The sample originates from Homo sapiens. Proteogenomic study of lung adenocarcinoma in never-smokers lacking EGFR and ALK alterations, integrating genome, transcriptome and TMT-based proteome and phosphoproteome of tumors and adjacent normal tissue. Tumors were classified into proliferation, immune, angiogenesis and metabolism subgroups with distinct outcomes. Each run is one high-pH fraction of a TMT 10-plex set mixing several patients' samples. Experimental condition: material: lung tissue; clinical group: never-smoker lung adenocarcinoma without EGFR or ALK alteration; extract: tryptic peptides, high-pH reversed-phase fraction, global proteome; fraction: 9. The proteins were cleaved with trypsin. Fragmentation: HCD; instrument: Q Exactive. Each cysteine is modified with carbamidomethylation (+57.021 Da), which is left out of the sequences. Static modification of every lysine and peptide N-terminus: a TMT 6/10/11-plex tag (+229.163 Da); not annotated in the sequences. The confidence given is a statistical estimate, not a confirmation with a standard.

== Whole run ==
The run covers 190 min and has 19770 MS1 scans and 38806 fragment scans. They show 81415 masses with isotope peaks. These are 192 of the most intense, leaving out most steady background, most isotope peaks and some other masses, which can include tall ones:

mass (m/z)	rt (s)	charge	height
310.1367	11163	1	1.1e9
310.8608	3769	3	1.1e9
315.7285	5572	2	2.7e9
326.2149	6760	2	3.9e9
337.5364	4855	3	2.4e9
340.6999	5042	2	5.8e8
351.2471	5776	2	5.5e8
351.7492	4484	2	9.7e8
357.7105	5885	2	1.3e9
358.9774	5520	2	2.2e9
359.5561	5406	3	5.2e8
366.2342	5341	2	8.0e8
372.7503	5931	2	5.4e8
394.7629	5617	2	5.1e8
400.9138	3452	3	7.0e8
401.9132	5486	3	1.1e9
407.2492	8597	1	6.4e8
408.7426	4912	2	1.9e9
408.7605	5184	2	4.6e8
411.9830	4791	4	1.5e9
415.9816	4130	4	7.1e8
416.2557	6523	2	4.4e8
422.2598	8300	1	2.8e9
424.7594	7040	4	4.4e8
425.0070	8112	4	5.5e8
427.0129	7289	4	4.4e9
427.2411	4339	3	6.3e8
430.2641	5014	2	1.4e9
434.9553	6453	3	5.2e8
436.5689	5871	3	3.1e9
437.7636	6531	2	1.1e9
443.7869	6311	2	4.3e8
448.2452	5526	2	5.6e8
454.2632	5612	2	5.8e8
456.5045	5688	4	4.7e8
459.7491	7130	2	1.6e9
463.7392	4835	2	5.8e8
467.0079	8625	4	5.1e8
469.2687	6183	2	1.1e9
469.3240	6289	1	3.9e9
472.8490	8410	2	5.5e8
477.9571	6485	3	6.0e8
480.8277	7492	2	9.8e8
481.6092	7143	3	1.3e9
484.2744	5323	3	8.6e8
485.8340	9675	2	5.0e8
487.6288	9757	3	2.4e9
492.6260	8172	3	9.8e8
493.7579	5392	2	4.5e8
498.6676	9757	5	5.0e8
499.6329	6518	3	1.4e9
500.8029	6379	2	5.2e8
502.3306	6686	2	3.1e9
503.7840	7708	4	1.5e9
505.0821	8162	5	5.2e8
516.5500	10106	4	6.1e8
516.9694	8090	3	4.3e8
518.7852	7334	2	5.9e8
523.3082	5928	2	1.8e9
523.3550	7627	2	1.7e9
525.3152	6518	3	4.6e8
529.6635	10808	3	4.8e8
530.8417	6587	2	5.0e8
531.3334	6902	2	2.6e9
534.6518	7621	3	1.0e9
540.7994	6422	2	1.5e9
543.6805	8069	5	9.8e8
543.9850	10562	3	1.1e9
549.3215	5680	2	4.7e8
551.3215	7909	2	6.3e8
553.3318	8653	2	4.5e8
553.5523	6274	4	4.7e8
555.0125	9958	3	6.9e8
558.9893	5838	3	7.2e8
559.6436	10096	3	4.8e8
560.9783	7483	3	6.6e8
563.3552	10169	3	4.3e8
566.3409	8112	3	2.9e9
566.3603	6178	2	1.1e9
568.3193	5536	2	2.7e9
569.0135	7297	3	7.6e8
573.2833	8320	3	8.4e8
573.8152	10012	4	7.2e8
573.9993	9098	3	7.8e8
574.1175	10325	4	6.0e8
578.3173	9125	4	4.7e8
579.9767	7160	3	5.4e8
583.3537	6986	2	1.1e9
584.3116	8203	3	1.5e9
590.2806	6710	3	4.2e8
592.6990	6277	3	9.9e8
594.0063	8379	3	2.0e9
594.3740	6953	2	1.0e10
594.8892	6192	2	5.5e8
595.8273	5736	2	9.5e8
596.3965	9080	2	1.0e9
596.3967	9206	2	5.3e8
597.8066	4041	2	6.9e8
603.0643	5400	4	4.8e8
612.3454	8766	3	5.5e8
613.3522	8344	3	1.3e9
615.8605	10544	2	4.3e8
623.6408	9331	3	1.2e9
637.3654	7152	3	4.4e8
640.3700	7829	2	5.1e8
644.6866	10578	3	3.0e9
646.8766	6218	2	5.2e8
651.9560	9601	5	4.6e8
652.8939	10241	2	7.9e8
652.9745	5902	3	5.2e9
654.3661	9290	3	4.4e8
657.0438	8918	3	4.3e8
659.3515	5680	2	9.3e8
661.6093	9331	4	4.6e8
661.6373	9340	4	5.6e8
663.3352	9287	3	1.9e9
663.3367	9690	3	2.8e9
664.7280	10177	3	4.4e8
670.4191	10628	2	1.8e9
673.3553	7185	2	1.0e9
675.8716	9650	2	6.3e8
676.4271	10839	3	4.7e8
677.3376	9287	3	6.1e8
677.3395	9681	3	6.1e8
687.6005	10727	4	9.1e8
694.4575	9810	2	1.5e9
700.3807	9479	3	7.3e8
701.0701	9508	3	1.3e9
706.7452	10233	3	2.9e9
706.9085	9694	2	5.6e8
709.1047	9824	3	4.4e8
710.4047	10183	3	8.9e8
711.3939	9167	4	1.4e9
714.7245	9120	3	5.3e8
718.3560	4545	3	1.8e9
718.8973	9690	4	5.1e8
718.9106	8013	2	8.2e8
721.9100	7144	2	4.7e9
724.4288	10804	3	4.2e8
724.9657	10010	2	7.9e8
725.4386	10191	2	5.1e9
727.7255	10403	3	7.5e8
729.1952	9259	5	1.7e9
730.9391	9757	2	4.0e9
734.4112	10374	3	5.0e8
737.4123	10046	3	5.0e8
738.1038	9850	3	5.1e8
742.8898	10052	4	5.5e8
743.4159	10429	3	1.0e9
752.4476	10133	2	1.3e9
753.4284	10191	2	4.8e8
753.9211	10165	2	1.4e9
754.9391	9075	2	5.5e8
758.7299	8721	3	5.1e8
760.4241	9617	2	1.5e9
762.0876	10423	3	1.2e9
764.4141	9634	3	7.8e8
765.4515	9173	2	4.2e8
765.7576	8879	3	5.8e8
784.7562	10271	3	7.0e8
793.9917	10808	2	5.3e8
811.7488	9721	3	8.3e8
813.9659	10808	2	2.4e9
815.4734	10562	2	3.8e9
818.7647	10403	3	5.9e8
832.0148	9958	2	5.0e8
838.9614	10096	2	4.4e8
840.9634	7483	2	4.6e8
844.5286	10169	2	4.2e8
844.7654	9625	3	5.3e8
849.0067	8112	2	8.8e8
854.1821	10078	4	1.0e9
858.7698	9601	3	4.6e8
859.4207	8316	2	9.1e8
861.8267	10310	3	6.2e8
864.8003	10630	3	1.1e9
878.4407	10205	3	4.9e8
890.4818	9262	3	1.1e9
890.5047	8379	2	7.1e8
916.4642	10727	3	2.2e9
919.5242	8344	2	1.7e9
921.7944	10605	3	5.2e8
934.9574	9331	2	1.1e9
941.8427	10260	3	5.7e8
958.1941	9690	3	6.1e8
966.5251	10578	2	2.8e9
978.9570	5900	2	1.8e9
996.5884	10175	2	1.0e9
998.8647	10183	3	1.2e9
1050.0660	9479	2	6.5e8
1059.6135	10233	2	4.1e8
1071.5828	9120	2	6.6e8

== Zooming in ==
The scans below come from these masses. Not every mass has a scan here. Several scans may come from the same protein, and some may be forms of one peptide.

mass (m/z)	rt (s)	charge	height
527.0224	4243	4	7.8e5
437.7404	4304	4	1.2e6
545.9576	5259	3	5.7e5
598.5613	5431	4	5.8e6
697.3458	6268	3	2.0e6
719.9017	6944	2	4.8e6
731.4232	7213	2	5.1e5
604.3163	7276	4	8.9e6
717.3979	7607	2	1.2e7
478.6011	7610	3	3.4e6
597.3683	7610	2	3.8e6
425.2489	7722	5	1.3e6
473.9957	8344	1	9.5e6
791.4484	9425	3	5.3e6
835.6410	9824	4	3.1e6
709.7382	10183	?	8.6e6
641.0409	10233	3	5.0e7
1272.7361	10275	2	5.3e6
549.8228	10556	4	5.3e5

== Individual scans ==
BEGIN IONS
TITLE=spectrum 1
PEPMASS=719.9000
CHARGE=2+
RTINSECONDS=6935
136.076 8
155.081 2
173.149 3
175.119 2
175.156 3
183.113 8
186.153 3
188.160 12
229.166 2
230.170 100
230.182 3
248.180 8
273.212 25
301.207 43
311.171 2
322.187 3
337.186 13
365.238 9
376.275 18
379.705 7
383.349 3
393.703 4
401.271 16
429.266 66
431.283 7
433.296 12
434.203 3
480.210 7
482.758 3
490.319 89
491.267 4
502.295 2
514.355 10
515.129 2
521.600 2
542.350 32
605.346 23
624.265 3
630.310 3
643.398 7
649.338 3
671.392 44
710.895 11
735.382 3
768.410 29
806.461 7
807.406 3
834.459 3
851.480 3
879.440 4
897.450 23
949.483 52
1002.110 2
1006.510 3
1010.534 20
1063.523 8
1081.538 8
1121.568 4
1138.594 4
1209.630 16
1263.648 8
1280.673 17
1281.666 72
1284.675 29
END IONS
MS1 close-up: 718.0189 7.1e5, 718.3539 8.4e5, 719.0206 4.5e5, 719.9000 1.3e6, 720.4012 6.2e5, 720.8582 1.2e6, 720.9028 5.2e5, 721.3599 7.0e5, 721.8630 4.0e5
Ion assignments: y1 +K = 376.275; y2 +G = 433.296; y3 +G = 490.319; y4 +D = 605.346; y5 +Y = 768.410; y6 +E = 897.450; y7 +L = 1010.534; y8 +Q = 1138.594; b1 +A = 301.207; b2 +Q = 429.266; b3 +L = 542.350; b4 +E = 671.392; b5 +Y = 834.459; b6 +D = 949.483; b7 +G = 1006.510; b8 +G = 1063.523; y6-H2O = 879.440; y8-NH3 = 1121.568; a1 = 273.212; a2 = 401.271; a3 = 514.355; a4 = 643.398; a5 = 806.461; precursor-H2O^2 = 710.895; imm Y = 136.076; cleaved tag = 230.170
Sequence: AQLEYDGGK (99%)

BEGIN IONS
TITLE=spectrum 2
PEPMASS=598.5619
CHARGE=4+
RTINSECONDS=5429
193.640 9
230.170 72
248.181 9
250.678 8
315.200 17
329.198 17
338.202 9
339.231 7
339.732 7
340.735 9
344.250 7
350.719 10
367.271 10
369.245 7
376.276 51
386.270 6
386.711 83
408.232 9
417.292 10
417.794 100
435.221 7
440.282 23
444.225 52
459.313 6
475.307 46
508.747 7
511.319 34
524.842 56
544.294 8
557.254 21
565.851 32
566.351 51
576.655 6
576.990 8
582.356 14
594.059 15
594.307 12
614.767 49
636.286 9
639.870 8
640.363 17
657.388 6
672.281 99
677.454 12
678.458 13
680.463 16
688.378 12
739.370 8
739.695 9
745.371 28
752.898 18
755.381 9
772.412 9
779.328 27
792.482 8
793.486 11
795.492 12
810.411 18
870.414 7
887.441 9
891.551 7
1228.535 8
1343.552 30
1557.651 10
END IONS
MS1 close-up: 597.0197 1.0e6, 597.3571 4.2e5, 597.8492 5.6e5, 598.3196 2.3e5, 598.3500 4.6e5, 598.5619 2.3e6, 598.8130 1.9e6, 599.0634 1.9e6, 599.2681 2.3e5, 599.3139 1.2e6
Ion assignments: y1 +K = 376.276; y2^2 +K = 367.271; y3^2 +T = 417.794; y4^2 +D = 475.307; y5^2 +V = 524.842; y6^2 +D = 582.356; y7^2 +D = 639.870; y8^2 +D(-h2o) = 688.378; y9^2 +E = 752.898; y10^2 +D = 810.411; b1 +R = 386.270; b1^2 = 193.640; b4 +AAE = 657.388; b4^2 = 329.198; b5 +D = 772.412; b5^2 = 386.711; b6 +D = 887.441; b6^2 = 444.225; b7^2 +E = 508.747; b8^2 +D(-h2o) = 557.254; b9 +D = 1228.535; b9^2 = 614.767; b10 +D = 1343.552; b10^2 = 672.281; b12 +VD = 1557.651; b12^2 = 779.328; b2-NH3 = 440.282; b3-NH3 = 511.319; b4-NH3 = 640.363; b6-NH3 = 870.414; b6-H2O^2 = 435.221; precursor-H2O^4 = 594.059; precursor-NH3^4 = 594.307; internal TK = 459.313; cleaved tag = 230.170
Sequence: RAAEDDED(-h2o)DDVDTKK (90%)

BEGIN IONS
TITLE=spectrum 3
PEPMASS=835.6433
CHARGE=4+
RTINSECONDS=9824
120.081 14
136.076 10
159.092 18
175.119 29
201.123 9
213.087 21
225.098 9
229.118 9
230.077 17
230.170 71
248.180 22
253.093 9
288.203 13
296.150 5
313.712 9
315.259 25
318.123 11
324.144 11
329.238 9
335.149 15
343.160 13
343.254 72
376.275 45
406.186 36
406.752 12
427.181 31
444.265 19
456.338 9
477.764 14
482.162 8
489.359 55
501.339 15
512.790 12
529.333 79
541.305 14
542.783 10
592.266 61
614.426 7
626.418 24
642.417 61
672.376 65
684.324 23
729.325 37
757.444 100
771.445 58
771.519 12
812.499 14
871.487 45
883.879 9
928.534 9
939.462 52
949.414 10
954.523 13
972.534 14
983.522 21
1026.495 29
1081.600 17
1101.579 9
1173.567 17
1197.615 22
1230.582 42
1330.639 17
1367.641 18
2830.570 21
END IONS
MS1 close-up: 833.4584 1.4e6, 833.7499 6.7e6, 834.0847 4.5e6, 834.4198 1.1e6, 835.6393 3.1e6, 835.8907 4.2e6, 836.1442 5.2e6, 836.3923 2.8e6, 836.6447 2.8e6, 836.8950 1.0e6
Ion assignments: y1 +R = 175.119; y2 +C = 335.149; y3 +A = 406.186; y4 +W = 592.266; y5 +H = 729.325; y7 +PL = 939.462; y8 +S = 1026.495; y9 +F = 1173.567; y10 +G = 1230.582; y11 +H = 1367.641; y11^2 = 684.324; b1 +L = 343.254; b2 +W = 529.333; b3 +L = 642.417; b4 +D = 757.444; b5 +N = 871.487; b6 +T = 972.534; b7 +E = 1101.579; b9 +ND = 1330.639; y2-NH3 = 318.123; b6-H2O = 954.523; b8-H2O = 1197.615; a1 = 315.259; a2 = 501.339; a3 = 614.426; internal LD-CO = 201.123; internal DH-CO = 225.098; internal LD = 229.118; internal DN = 230.077; internal DH = 253.093; internal HW-CO = 296.150; internal HW = 324.144; internal LDN = 343.160; imm F = 120.081; imm W = 159.092; cleaved tag = 230.170
Sequence: LWLDNTENDLNQGDDHGFSPLHWACR (99%)
Likely also present: VDIDVPDVDVQGPDWHLK (3+, m/z 835.78): y1 = 376.275; b2 = 444.265; y2 = 489.359; y3 = 626.418; b4 = 672.376; b5 = 771.445; y4 = 812.499; b7 = 983.522; y7 = 1081.600

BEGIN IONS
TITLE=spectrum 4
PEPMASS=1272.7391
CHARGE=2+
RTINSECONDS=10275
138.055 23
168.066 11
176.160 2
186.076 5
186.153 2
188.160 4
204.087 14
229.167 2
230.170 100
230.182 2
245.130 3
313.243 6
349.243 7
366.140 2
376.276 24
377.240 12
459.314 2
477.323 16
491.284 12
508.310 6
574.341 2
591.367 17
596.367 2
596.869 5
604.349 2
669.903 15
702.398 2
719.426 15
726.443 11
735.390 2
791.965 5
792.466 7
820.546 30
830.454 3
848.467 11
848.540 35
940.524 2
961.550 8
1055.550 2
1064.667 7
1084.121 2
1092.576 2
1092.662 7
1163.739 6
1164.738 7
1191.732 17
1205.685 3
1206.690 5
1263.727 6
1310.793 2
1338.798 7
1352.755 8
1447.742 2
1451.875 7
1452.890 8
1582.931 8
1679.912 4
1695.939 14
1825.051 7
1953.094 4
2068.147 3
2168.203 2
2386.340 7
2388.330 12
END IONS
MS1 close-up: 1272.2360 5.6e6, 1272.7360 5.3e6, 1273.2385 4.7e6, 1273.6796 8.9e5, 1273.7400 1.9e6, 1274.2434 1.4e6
Ion assignments: y1 +K = 376.276; y2 +T = 477.323; y3 +N = 591.367; y4 +Q = 719.426; y5 +E = 848.467; y6 +I = 961.550; y8 +LM = 1205.685; y9 +F = 1352.755; y12 +PFV = 1695.939; y14^2 +NK = 1084.121; b1 +F = 377.240; b2 +N = 491.284; b3 +K = 848.540; b5 +PF = 1092.662; b6 +V = 1191.732; b7 +F = 1338.798; b7^2 = 669.903; b8 +L = 1451.875; b8^2 = 726.443; b9 +M = 1582.931; b9^2 = 791.965; b11 +IE = 1825.051; b12 +Q = 1953.094; b14 +NT = 2168.203; y2-H2O = 459.314; y3-NH3 = 574.341; y4-NH3 = 702.398; y5-H2O = 830.454; a1 = 349.243; a3 = 820.546; a5 = 1064.667; a6 = 1163.739; precursor-NH3^2 = 1263.727; internal PF = 245.130; internal PFVFL = 604.349; internal PFVFLM = 735.390; cleaved tag = 230.170; b9^2 M+1 = 792.466; a6 M+1 = 1164.738; y8 M+1 = 1206.690; b8 M+1 = 1452.890
Sequence: FNKPFVFLMIEQNTK via the M+1 peak (99%)

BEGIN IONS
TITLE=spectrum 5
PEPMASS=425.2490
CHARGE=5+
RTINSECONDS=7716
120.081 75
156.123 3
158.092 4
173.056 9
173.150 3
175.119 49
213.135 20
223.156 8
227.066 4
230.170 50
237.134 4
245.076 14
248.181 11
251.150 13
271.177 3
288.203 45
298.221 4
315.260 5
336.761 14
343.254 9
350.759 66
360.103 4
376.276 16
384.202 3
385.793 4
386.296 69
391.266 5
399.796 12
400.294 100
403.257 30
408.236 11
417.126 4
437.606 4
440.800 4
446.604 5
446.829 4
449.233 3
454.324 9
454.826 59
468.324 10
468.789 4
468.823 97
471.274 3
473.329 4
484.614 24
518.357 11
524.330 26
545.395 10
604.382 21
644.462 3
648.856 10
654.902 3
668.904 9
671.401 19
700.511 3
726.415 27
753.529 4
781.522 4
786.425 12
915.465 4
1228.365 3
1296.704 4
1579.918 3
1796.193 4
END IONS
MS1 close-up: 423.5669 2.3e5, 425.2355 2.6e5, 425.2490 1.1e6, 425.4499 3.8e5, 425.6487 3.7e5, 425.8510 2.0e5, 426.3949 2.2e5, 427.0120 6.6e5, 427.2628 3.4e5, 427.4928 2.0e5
Ion assignments: y1 +R = 175.119; y2 +L = 288.203; y3^2 +H = 213.135; y4 +V = 524.330; y5 +F = 671.401; y6 +D = 786.425; y7 +E = 915.465; b1 +I = 343.254; b2 +K = 700.511; b2^2 = 350.759; b3^2 +V = 400.294; b4^2 +H = 468.823; b5^2 +V = 518.357; b7^2 +GD = 604.382; b7^3 = 403.257; b8^2 +E = 668.904; b9^2 +D = 726.415; b9^3 = 484.614; y1-NH3 = 158.092; y2-NH3 = 271.177; y3-NH3 = 408.236; y7-H2O^2 = 449.233; a1 = 315.260; internal GD = 173.056; internal HL-CO = 223.156; internal DE-H2O = 227.066; internal VH = 237.134; internal DE = 245.076; internal HL = 251.150; internal DED = 360.103; internal FVH = 384.202; internal GDED = 417.126; imm F = 120.081; cleaved tag = 230.170
Sequence: IKVHVGDEDFVHLR (99%)

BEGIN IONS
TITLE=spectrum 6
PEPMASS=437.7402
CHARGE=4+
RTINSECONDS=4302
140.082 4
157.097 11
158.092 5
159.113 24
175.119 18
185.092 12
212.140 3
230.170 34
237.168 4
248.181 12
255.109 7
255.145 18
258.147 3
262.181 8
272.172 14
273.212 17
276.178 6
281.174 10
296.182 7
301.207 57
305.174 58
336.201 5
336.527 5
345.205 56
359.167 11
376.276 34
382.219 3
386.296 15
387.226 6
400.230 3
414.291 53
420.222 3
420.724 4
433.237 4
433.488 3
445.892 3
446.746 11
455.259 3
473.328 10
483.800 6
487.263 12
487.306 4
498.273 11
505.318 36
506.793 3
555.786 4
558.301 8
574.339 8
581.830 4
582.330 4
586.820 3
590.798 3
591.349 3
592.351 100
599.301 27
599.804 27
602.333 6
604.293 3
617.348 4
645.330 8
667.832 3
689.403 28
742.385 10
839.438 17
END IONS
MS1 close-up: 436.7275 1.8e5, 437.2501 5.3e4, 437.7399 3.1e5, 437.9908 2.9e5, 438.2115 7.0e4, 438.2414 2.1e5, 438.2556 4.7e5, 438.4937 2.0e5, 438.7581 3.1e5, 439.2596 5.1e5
Ion assignments: y1 +R = 175.119; y2 +P = 272.172; y3 +Q = 400.230; y4 +S = 487.263; y5 +A = 558.301; y6 +S = 645.330; y7 +P = 742.385; y8 +P = 839.438; y8^2 = 420.222; y9^2 +R = 498.273; y10^2 +D = 555.786; y11^2 +S = 599.301; y12^2 +H = 667.832; b1 +A = 301.207; b2 +L = 414.291; b3^2 +H = 276.178; b6^2 +SDR = 455.259; y1-NH3 = 158.092; y2-NH3 = 255.145; y3-H2O = 382.219; b6-NH3^2 = 446.746; b9-H2O^2 = 586.820; a1 = 273.212; a2 = 386.296; precursor-H2O^4 = 433.237; precursor-NH3^4 = 433.488; internal SDR = 359.167; cleaved tag = 230.170; y11^2 M+1 = 599.804
Sequence: ALHSDRPPSASQPR (99%)

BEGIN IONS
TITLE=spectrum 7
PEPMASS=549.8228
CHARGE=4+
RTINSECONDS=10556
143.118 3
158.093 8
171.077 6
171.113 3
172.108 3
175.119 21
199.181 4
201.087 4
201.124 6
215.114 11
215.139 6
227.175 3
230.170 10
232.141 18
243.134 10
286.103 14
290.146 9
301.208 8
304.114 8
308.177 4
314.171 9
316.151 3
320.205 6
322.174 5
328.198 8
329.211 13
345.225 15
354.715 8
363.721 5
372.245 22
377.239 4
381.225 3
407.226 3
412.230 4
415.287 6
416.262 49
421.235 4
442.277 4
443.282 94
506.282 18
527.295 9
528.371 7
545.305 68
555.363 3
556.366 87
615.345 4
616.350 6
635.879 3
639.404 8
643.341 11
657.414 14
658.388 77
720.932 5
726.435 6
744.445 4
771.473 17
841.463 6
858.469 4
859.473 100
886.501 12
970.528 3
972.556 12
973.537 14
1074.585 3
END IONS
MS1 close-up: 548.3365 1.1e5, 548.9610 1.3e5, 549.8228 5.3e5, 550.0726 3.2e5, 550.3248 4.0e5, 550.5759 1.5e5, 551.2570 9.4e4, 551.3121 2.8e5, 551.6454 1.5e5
Ion assignments: y1 +R = 175.119; y2 +D = 290.146; y11^2 = 635.879; y13^2 +GI = 720.932; b1 +F = 377.239; b2 +E = 506.282; b3 +H = 643.341; b3^2 = 322.174; b5^2 +IG = 407.226; y1-NH3 = 158.093; y8-NH3 = 970.528; a3 = 615.345; cleaved tag = 230.170
Sequence: FEHIGIGLLSLLLRDDR (90%)

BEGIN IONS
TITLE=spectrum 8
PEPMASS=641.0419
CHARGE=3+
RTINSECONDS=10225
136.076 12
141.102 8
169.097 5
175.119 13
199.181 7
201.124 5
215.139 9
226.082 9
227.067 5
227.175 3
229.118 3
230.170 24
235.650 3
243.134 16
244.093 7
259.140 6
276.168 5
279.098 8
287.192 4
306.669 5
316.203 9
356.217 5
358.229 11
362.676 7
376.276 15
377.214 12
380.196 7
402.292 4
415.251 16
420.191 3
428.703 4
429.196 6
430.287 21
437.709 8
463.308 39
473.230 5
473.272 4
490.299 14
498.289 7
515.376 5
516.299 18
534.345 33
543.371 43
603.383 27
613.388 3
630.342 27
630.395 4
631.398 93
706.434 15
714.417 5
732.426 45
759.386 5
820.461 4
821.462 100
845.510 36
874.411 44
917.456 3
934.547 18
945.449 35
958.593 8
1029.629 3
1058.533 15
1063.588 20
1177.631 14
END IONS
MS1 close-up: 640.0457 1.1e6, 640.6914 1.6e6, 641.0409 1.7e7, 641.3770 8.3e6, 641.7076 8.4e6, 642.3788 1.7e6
Ion assignments: y1 +K = 376.276; y2 +S = 463.308; y3 +A = 534.345; y4 +P = 631.398; y4^2 = 316.203; b2 +SL = 430.287; b3 +L = 543.371; b4 +Y = 706.434; b5 +D = 821.462; b6 +L = 934.547; b7 +E = 1063.588; b8 +N = 1177.631; y4-H2O = 613.388; a2 = 402.292; a3 = 515.376; internal PA-CO = 141.102; internal PA = 169.097; internal LL-CO = 199.181; internal DL-CO = 201.124; internal LE-CO = 215.139; internal EN-H2O = 226.082; internal LL = 227.175; internal DL = 229.118; internal LE = 243.134; internal EN = 244.093; internal YD = 279.098; imm Y = 136.076; cleaved tag = 230.170
Sequence: SLLYDLENLPASK (99%)

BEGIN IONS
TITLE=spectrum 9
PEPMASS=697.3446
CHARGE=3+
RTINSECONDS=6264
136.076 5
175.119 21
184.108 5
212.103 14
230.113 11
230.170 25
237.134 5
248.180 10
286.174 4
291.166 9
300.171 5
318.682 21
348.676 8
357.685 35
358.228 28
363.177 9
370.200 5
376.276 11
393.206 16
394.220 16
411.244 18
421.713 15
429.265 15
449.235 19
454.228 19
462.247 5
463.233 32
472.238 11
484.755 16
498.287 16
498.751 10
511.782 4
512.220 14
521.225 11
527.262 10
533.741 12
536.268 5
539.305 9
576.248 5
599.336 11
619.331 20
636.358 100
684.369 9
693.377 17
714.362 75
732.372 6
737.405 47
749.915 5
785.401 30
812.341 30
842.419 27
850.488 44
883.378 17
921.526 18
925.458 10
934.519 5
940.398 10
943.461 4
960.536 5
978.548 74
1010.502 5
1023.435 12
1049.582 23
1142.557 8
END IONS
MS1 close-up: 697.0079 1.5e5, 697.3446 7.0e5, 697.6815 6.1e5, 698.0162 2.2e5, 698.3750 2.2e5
Ion assignments: none
Sequence: not identified

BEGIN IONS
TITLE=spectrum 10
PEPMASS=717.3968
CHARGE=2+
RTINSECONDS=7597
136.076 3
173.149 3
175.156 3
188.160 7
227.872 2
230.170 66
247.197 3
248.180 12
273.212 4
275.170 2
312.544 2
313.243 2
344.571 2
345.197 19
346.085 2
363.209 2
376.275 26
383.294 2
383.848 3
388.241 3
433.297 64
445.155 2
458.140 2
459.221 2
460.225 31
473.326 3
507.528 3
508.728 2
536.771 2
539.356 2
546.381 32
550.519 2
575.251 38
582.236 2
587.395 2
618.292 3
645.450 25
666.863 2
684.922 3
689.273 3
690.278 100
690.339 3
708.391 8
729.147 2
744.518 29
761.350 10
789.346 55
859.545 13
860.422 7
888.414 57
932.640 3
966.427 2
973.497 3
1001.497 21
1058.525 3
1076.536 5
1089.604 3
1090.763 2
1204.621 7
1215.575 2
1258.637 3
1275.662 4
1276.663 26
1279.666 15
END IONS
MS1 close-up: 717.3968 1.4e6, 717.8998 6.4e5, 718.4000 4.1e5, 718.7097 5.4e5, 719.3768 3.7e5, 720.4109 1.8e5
Ion assignments: y1 +K = 376.275; y2 +G = 433.297; y3 +I = 546.381; y4 +V = 645.450; y5 +V = 744.518; y6 +D = 859.545; y8 +DD = 1089.604; b1 +D = 345.197; b2 +D = 460.225; b3 +D = 575.251; b4 +D = 690.278; b5 +V = 789.346; b6 +V = 888.414; b7 +I = 1001.497; b8 +G = 1058.525; a5 = 761.350; a6 = 860.422; a7 = 973.497; precursor-H2O^2 = 708.391; internal DDD = 346.085; internal DDDV = 445.155; cleaved tag = 230.170
Sequence: DDDDVVIGK (99%)

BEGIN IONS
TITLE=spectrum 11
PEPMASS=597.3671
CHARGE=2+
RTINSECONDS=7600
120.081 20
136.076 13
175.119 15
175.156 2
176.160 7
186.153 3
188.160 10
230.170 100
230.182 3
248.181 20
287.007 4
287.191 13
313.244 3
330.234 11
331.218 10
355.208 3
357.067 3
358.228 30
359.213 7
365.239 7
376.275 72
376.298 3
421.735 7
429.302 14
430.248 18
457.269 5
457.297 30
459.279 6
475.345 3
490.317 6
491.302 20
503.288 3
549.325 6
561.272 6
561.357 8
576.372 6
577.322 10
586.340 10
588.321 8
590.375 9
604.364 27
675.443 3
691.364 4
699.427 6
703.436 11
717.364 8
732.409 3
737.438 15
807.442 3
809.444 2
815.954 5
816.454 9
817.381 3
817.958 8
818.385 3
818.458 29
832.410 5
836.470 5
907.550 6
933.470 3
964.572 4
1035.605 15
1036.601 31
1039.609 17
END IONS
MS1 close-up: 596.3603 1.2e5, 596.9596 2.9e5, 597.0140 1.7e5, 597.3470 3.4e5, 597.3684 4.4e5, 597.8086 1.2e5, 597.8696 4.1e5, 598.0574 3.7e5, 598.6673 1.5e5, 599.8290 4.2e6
Ion assignments: y1 +K = 376.275; y2 +D = 491.302; y3 +V = 590.375; y4 +F = 737.438; y6 +AV = 907.550; b1 +G = 287.191; b2 +A = 358.228; b3 +V = 457.297; b4 +F = 604.364; b5 +V = 703.436; b6 +D = 818.458; a2 = 330.234; a3 = 429.302; a4 = 576.372; a5 = 675.443; imm F = 120.081; cleaved tag = 230.170
Sequence: GAVFVDK (99%)

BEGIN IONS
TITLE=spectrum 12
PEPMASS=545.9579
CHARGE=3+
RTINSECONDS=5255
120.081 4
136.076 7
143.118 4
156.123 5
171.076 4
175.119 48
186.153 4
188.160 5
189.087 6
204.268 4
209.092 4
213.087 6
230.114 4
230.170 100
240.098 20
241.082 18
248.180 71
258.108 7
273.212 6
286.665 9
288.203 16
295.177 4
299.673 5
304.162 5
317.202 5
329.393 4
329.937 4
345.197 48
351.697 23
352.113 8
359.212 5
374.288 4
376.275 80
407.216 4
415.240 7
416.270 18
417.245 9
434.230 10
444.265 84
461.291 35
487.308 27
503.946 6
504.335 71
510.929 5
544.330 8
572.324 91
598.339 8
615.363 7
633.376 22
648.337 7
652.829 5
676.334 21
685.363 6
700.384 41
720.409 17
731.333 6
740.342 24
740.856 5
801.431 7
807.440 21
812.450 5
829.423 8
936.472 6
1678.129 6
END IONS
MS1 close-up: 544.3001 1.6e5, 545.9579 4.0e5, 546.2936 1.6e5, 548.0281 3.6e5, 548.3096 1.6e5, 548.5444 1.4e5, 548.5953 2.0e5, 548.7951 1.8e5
Ion assignments: y1 +K = 376.275; y2 +Q = 504.335; y3 +E = 633.376; y4 +S = 720.409; y5 +S = 807.440; b1 +D = 345.197; b2 +V = 444.265; b3 +Q = 572.324; b4 +Q = 700.384; b5 +E = 829.423; y2-NH3 = 487.308; y3-H2O = 615.363; a1 = 317.202; a2 = 416.270; a3 = 544.330; a5 = 801.431; internal QE-CO = 230.114; internal QE-H2O = 240.098; internal QE = 258.108; cleaved tag = 230.170
Sequence: DVQQESSEQK (99%)

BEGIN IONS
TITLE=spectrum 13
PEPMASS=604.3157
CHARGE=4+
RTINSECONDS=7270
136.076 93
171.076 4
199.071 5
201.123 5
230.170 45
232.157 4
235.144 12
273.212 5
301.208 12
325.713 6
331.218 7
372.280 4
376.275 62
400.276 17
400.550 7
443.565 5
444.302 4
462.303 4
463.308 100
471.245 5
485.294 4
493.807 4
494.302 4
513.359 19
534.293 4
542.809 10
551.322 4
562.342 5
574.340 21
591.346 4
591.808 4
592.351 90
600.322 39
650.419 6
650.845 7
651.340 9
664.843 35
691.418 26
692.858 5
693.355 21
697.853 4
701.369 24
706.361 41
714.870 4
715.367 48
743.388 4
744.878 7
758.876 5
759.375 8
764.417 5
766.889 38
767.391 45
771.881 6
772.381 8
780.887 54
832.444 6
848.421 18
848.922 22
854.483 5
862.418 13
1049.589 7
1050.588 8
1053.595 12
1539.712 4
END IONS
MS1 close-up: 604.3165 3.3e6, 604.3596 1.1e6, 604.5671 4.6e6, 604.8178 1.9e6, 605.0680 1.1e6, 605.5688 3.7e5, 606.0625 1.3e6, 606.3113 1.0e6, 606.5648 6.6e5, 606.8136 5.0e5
Ion assignments: y1 +K = 376.275; y2 +S = 463.308; y2^2 = 232.157; y3 +E = 592.351; y4 +V = 691.418; y5 +Y = 854.483; b1 +A = 301.208; b2 +V = 400.276; b3 +I = 513.359; b4 +H = 650.419; b4^2 = 325.713; b6^2 +YR = 485.294; b7^2 +D = 542.809; b8^2 +D = 600.322; b8^3 = 400.550; b9^2 +E = 664.843; b9^3 = 443.565; b10^2 +T = 715.367; b11^2 +M = 780.887; b12^2 +Y = 862.418; y3-H2O = 574.340; b7-NH3^2 = 534.293; b8-NH3^2 = 591.808; b10-H2O^2 = 706.361; b11-H2O^2 = 771.881; b11-NH3^2 = 772.381; a1 = 273.212; a2 = 372.280; imm Y = 136.076; cleaved tag = 230.170
Sequence: AVIHYRDDETMYVESK (99%)

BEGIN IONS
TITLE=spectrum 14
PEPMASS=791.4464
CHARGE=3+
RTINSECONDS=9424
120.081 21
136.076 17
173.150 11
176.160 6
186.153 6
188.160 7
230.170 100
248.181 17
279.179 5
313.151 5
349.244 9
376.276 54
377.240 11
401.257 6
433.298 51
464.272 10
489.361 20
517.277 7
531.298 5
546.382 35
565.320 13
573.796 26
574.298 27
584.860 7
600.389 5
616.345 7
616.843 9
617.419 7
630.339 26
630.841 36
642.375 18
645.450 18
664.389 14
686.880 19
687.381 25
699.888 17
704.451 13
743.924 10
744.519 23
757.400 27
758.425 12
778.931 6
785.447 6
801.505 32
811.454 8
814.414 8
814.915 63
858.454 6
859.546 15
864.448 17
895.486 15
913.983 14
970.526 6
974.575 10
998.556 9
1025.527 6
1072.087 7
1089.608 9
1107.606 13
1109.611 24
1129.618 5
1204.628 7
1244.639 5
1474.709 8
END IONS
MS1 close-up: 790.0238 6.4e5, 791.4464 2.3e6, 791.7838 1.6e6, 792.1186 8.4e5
Against scan 10, the neutral mass is about 938.54 Da heavier. The peaks in common include that scan's y1, y2, y3, y4, y5, y6 and y8.
Ion assignments: y1 +K = 376.276; y2 +G = 433.298; y3 +I = 546.382; y4 +V = 645.450; y5 +V = 744.519; y6 +D = 859.546; y7 +D = 974.575; y8 +D = 1089.608; y9 +D = 1204.628; y14^2 = 998.556; b1 +F = 377.240; b2 +S = 464.272; b3 +T = 565.320; b4 +V = 664.389; b5 +F = 811.454; b6^2 +K = 584.860; b7^2 +D = 642.375; b8^2 +D = 699.888; b9^2 +D = 757.400; b10^2 +D = 814.915; b11^2 +V = 864.448; b12^2 +V = 913.983; b13^2 +I = 970.526; a1 = 349.244; precursor-H2O^3 = 785.447; imm F = 120.081; cleaved tag = 230.170
Sequence: FSTVFKDDDDVVIGK (99%)

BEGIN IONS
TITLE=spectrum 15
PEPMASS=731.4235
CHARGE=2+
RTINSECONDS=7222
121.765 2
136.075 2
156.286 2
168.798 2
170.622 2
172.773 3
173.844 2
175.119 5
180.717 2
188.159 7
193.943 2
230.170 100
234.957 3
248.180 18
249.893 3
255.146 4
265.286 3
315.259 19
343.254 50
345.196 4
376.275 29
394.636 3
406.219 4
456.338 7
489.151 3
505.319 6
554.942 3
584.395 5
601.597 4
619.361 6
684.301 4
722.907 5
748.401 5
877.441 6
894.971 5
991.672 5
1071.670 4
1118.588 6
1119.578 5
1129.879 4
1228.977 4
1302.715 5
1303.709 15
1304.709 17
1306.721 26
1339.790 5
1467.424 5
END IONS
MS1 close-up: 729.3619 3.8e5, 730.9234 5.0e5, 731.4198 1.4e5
Ion assignments: y1 +K = 376.275; y2 +E = 505.319; y3 +N = 619.361; y4 +E = 748.401; y5 +E = 877.441; y7 +LQ = 1118.588; b1 +L = 343.254; b2 +L = 456.338; b3 +Q = 584.395; a1 = 315.259; cleaved tag = 230.170
Sequence: LLQEENEK via the M+1 peak (99%)

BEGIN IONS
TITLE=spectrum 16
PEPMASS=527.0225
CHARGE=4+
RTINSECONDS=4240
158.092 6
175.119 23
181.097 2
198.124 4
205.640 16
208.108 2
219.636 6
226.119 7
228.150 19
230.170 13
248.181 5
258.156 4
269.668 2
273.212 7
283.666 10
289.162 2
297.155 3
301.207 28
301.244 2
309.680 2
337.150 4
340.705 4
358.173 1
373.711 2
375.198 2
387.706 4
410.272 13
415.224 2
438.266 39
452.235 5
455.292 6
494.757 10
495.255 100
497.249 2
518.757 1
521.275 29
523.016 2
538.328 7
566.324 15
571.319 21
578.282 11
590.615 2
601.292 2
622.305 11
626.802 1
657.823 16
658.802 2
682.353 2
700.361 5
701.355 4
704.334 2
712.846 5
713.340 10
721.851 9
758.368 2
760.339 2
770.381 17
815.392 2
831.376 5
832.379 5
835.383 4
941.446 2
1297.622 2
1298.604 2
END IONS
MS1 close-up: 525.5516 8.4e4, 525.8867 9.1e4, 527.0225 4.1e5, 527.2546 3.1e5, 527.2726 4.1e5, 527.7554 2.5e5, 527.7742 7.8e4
Ion assignments: y1 +R = 175.119; y3 +AE = 375.198; y5 +PV = 571.319; y6 +E = 700.361; y9^2 +ANR = 521.275; y11^2 +SD = 622.305; y12^2 +A = 657.823; y13^2 +Q = 721.851; y14^2 +P = 770.381; b1 +A = 301.207; b2 +H = 438.266; b2^2 = 219.636; b3 +Q = 566.324; b3^2 = 283.666; y1-NH3 = 158.092; y3-NH3 = 358.173; y6-H2O = 682.353; y12-NH3 = 1297.622; y13-H2O^2 = 712.846; y13-NH3^2 = 713.340; b5-NH3^2 = 387.706; a1 = 273.212; a2 = 410.272; a3 = 538.328; internal QP-CO = 198.124; internal QP = 226.119; internal PQA = 297.155; internal NREP = 497.249; cleaved tag = 230.170
Sequence: AHQPQASDANREPVAER (99%)

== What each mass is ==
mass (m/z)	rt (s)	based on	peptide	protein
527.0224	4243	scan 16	AHQPQASDANREPVAER	CEP68
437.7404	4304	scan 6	ALHSDRPPSASQPR	VWA5A
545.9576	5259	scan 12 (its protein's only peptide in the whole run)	DVQQESSEQK	BOD1L1 (rests on one peptide)
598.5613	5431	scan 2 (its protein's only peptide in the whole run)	RAAEDDED(-h2o)DDVDTKK	PTMA (rests on one peptide)
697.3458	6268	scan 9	unassigned	-
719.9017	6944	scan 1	AQLEYDGGK	FGD4
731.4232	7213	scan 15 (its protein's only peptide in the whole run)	LLQEENEK via the M+1 peak	CGNL1 (rests on one peptide)
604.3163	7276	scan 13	AVIHYRDDETMYVESK	ARPC2
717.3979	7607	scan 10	DDDDVVIGK	ARPC2
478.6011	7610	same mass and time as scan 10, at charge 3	DDDDVVIGK	ARPC2
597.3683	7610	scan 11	GAVFVDK	TRAPPC12
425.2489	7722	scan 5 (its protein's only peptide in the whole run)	IKVHVGDEDFVHLR	CSTB (rests on one peptide)
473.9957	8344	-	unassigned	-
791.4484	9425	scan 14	FSTVFKDDDDVVIGK	ARPC2
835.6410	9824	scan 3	LWLDNTENDLNQGDDHGFSPLHWACR	ILK
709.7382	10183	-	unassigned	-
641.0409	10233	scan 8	SLLYDLENLPASK	ARPC2
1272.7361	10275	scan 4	FNKPFVFLMIEQNTK via the M+1 peak	SERPINA1
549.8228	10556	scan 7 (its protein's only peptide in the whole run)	FEHIGIGLLSLLLRDDR	PSME4 (rests on one peptide)

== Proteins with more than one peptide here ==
- Scans 8, 10, 13 and 14: 4 peptides of Actin-related protein 2/3 complex subunit 2 (ARPC2, O15144). These scans cover residues 94-106, 142-157 and 165-179 of its 300 residues.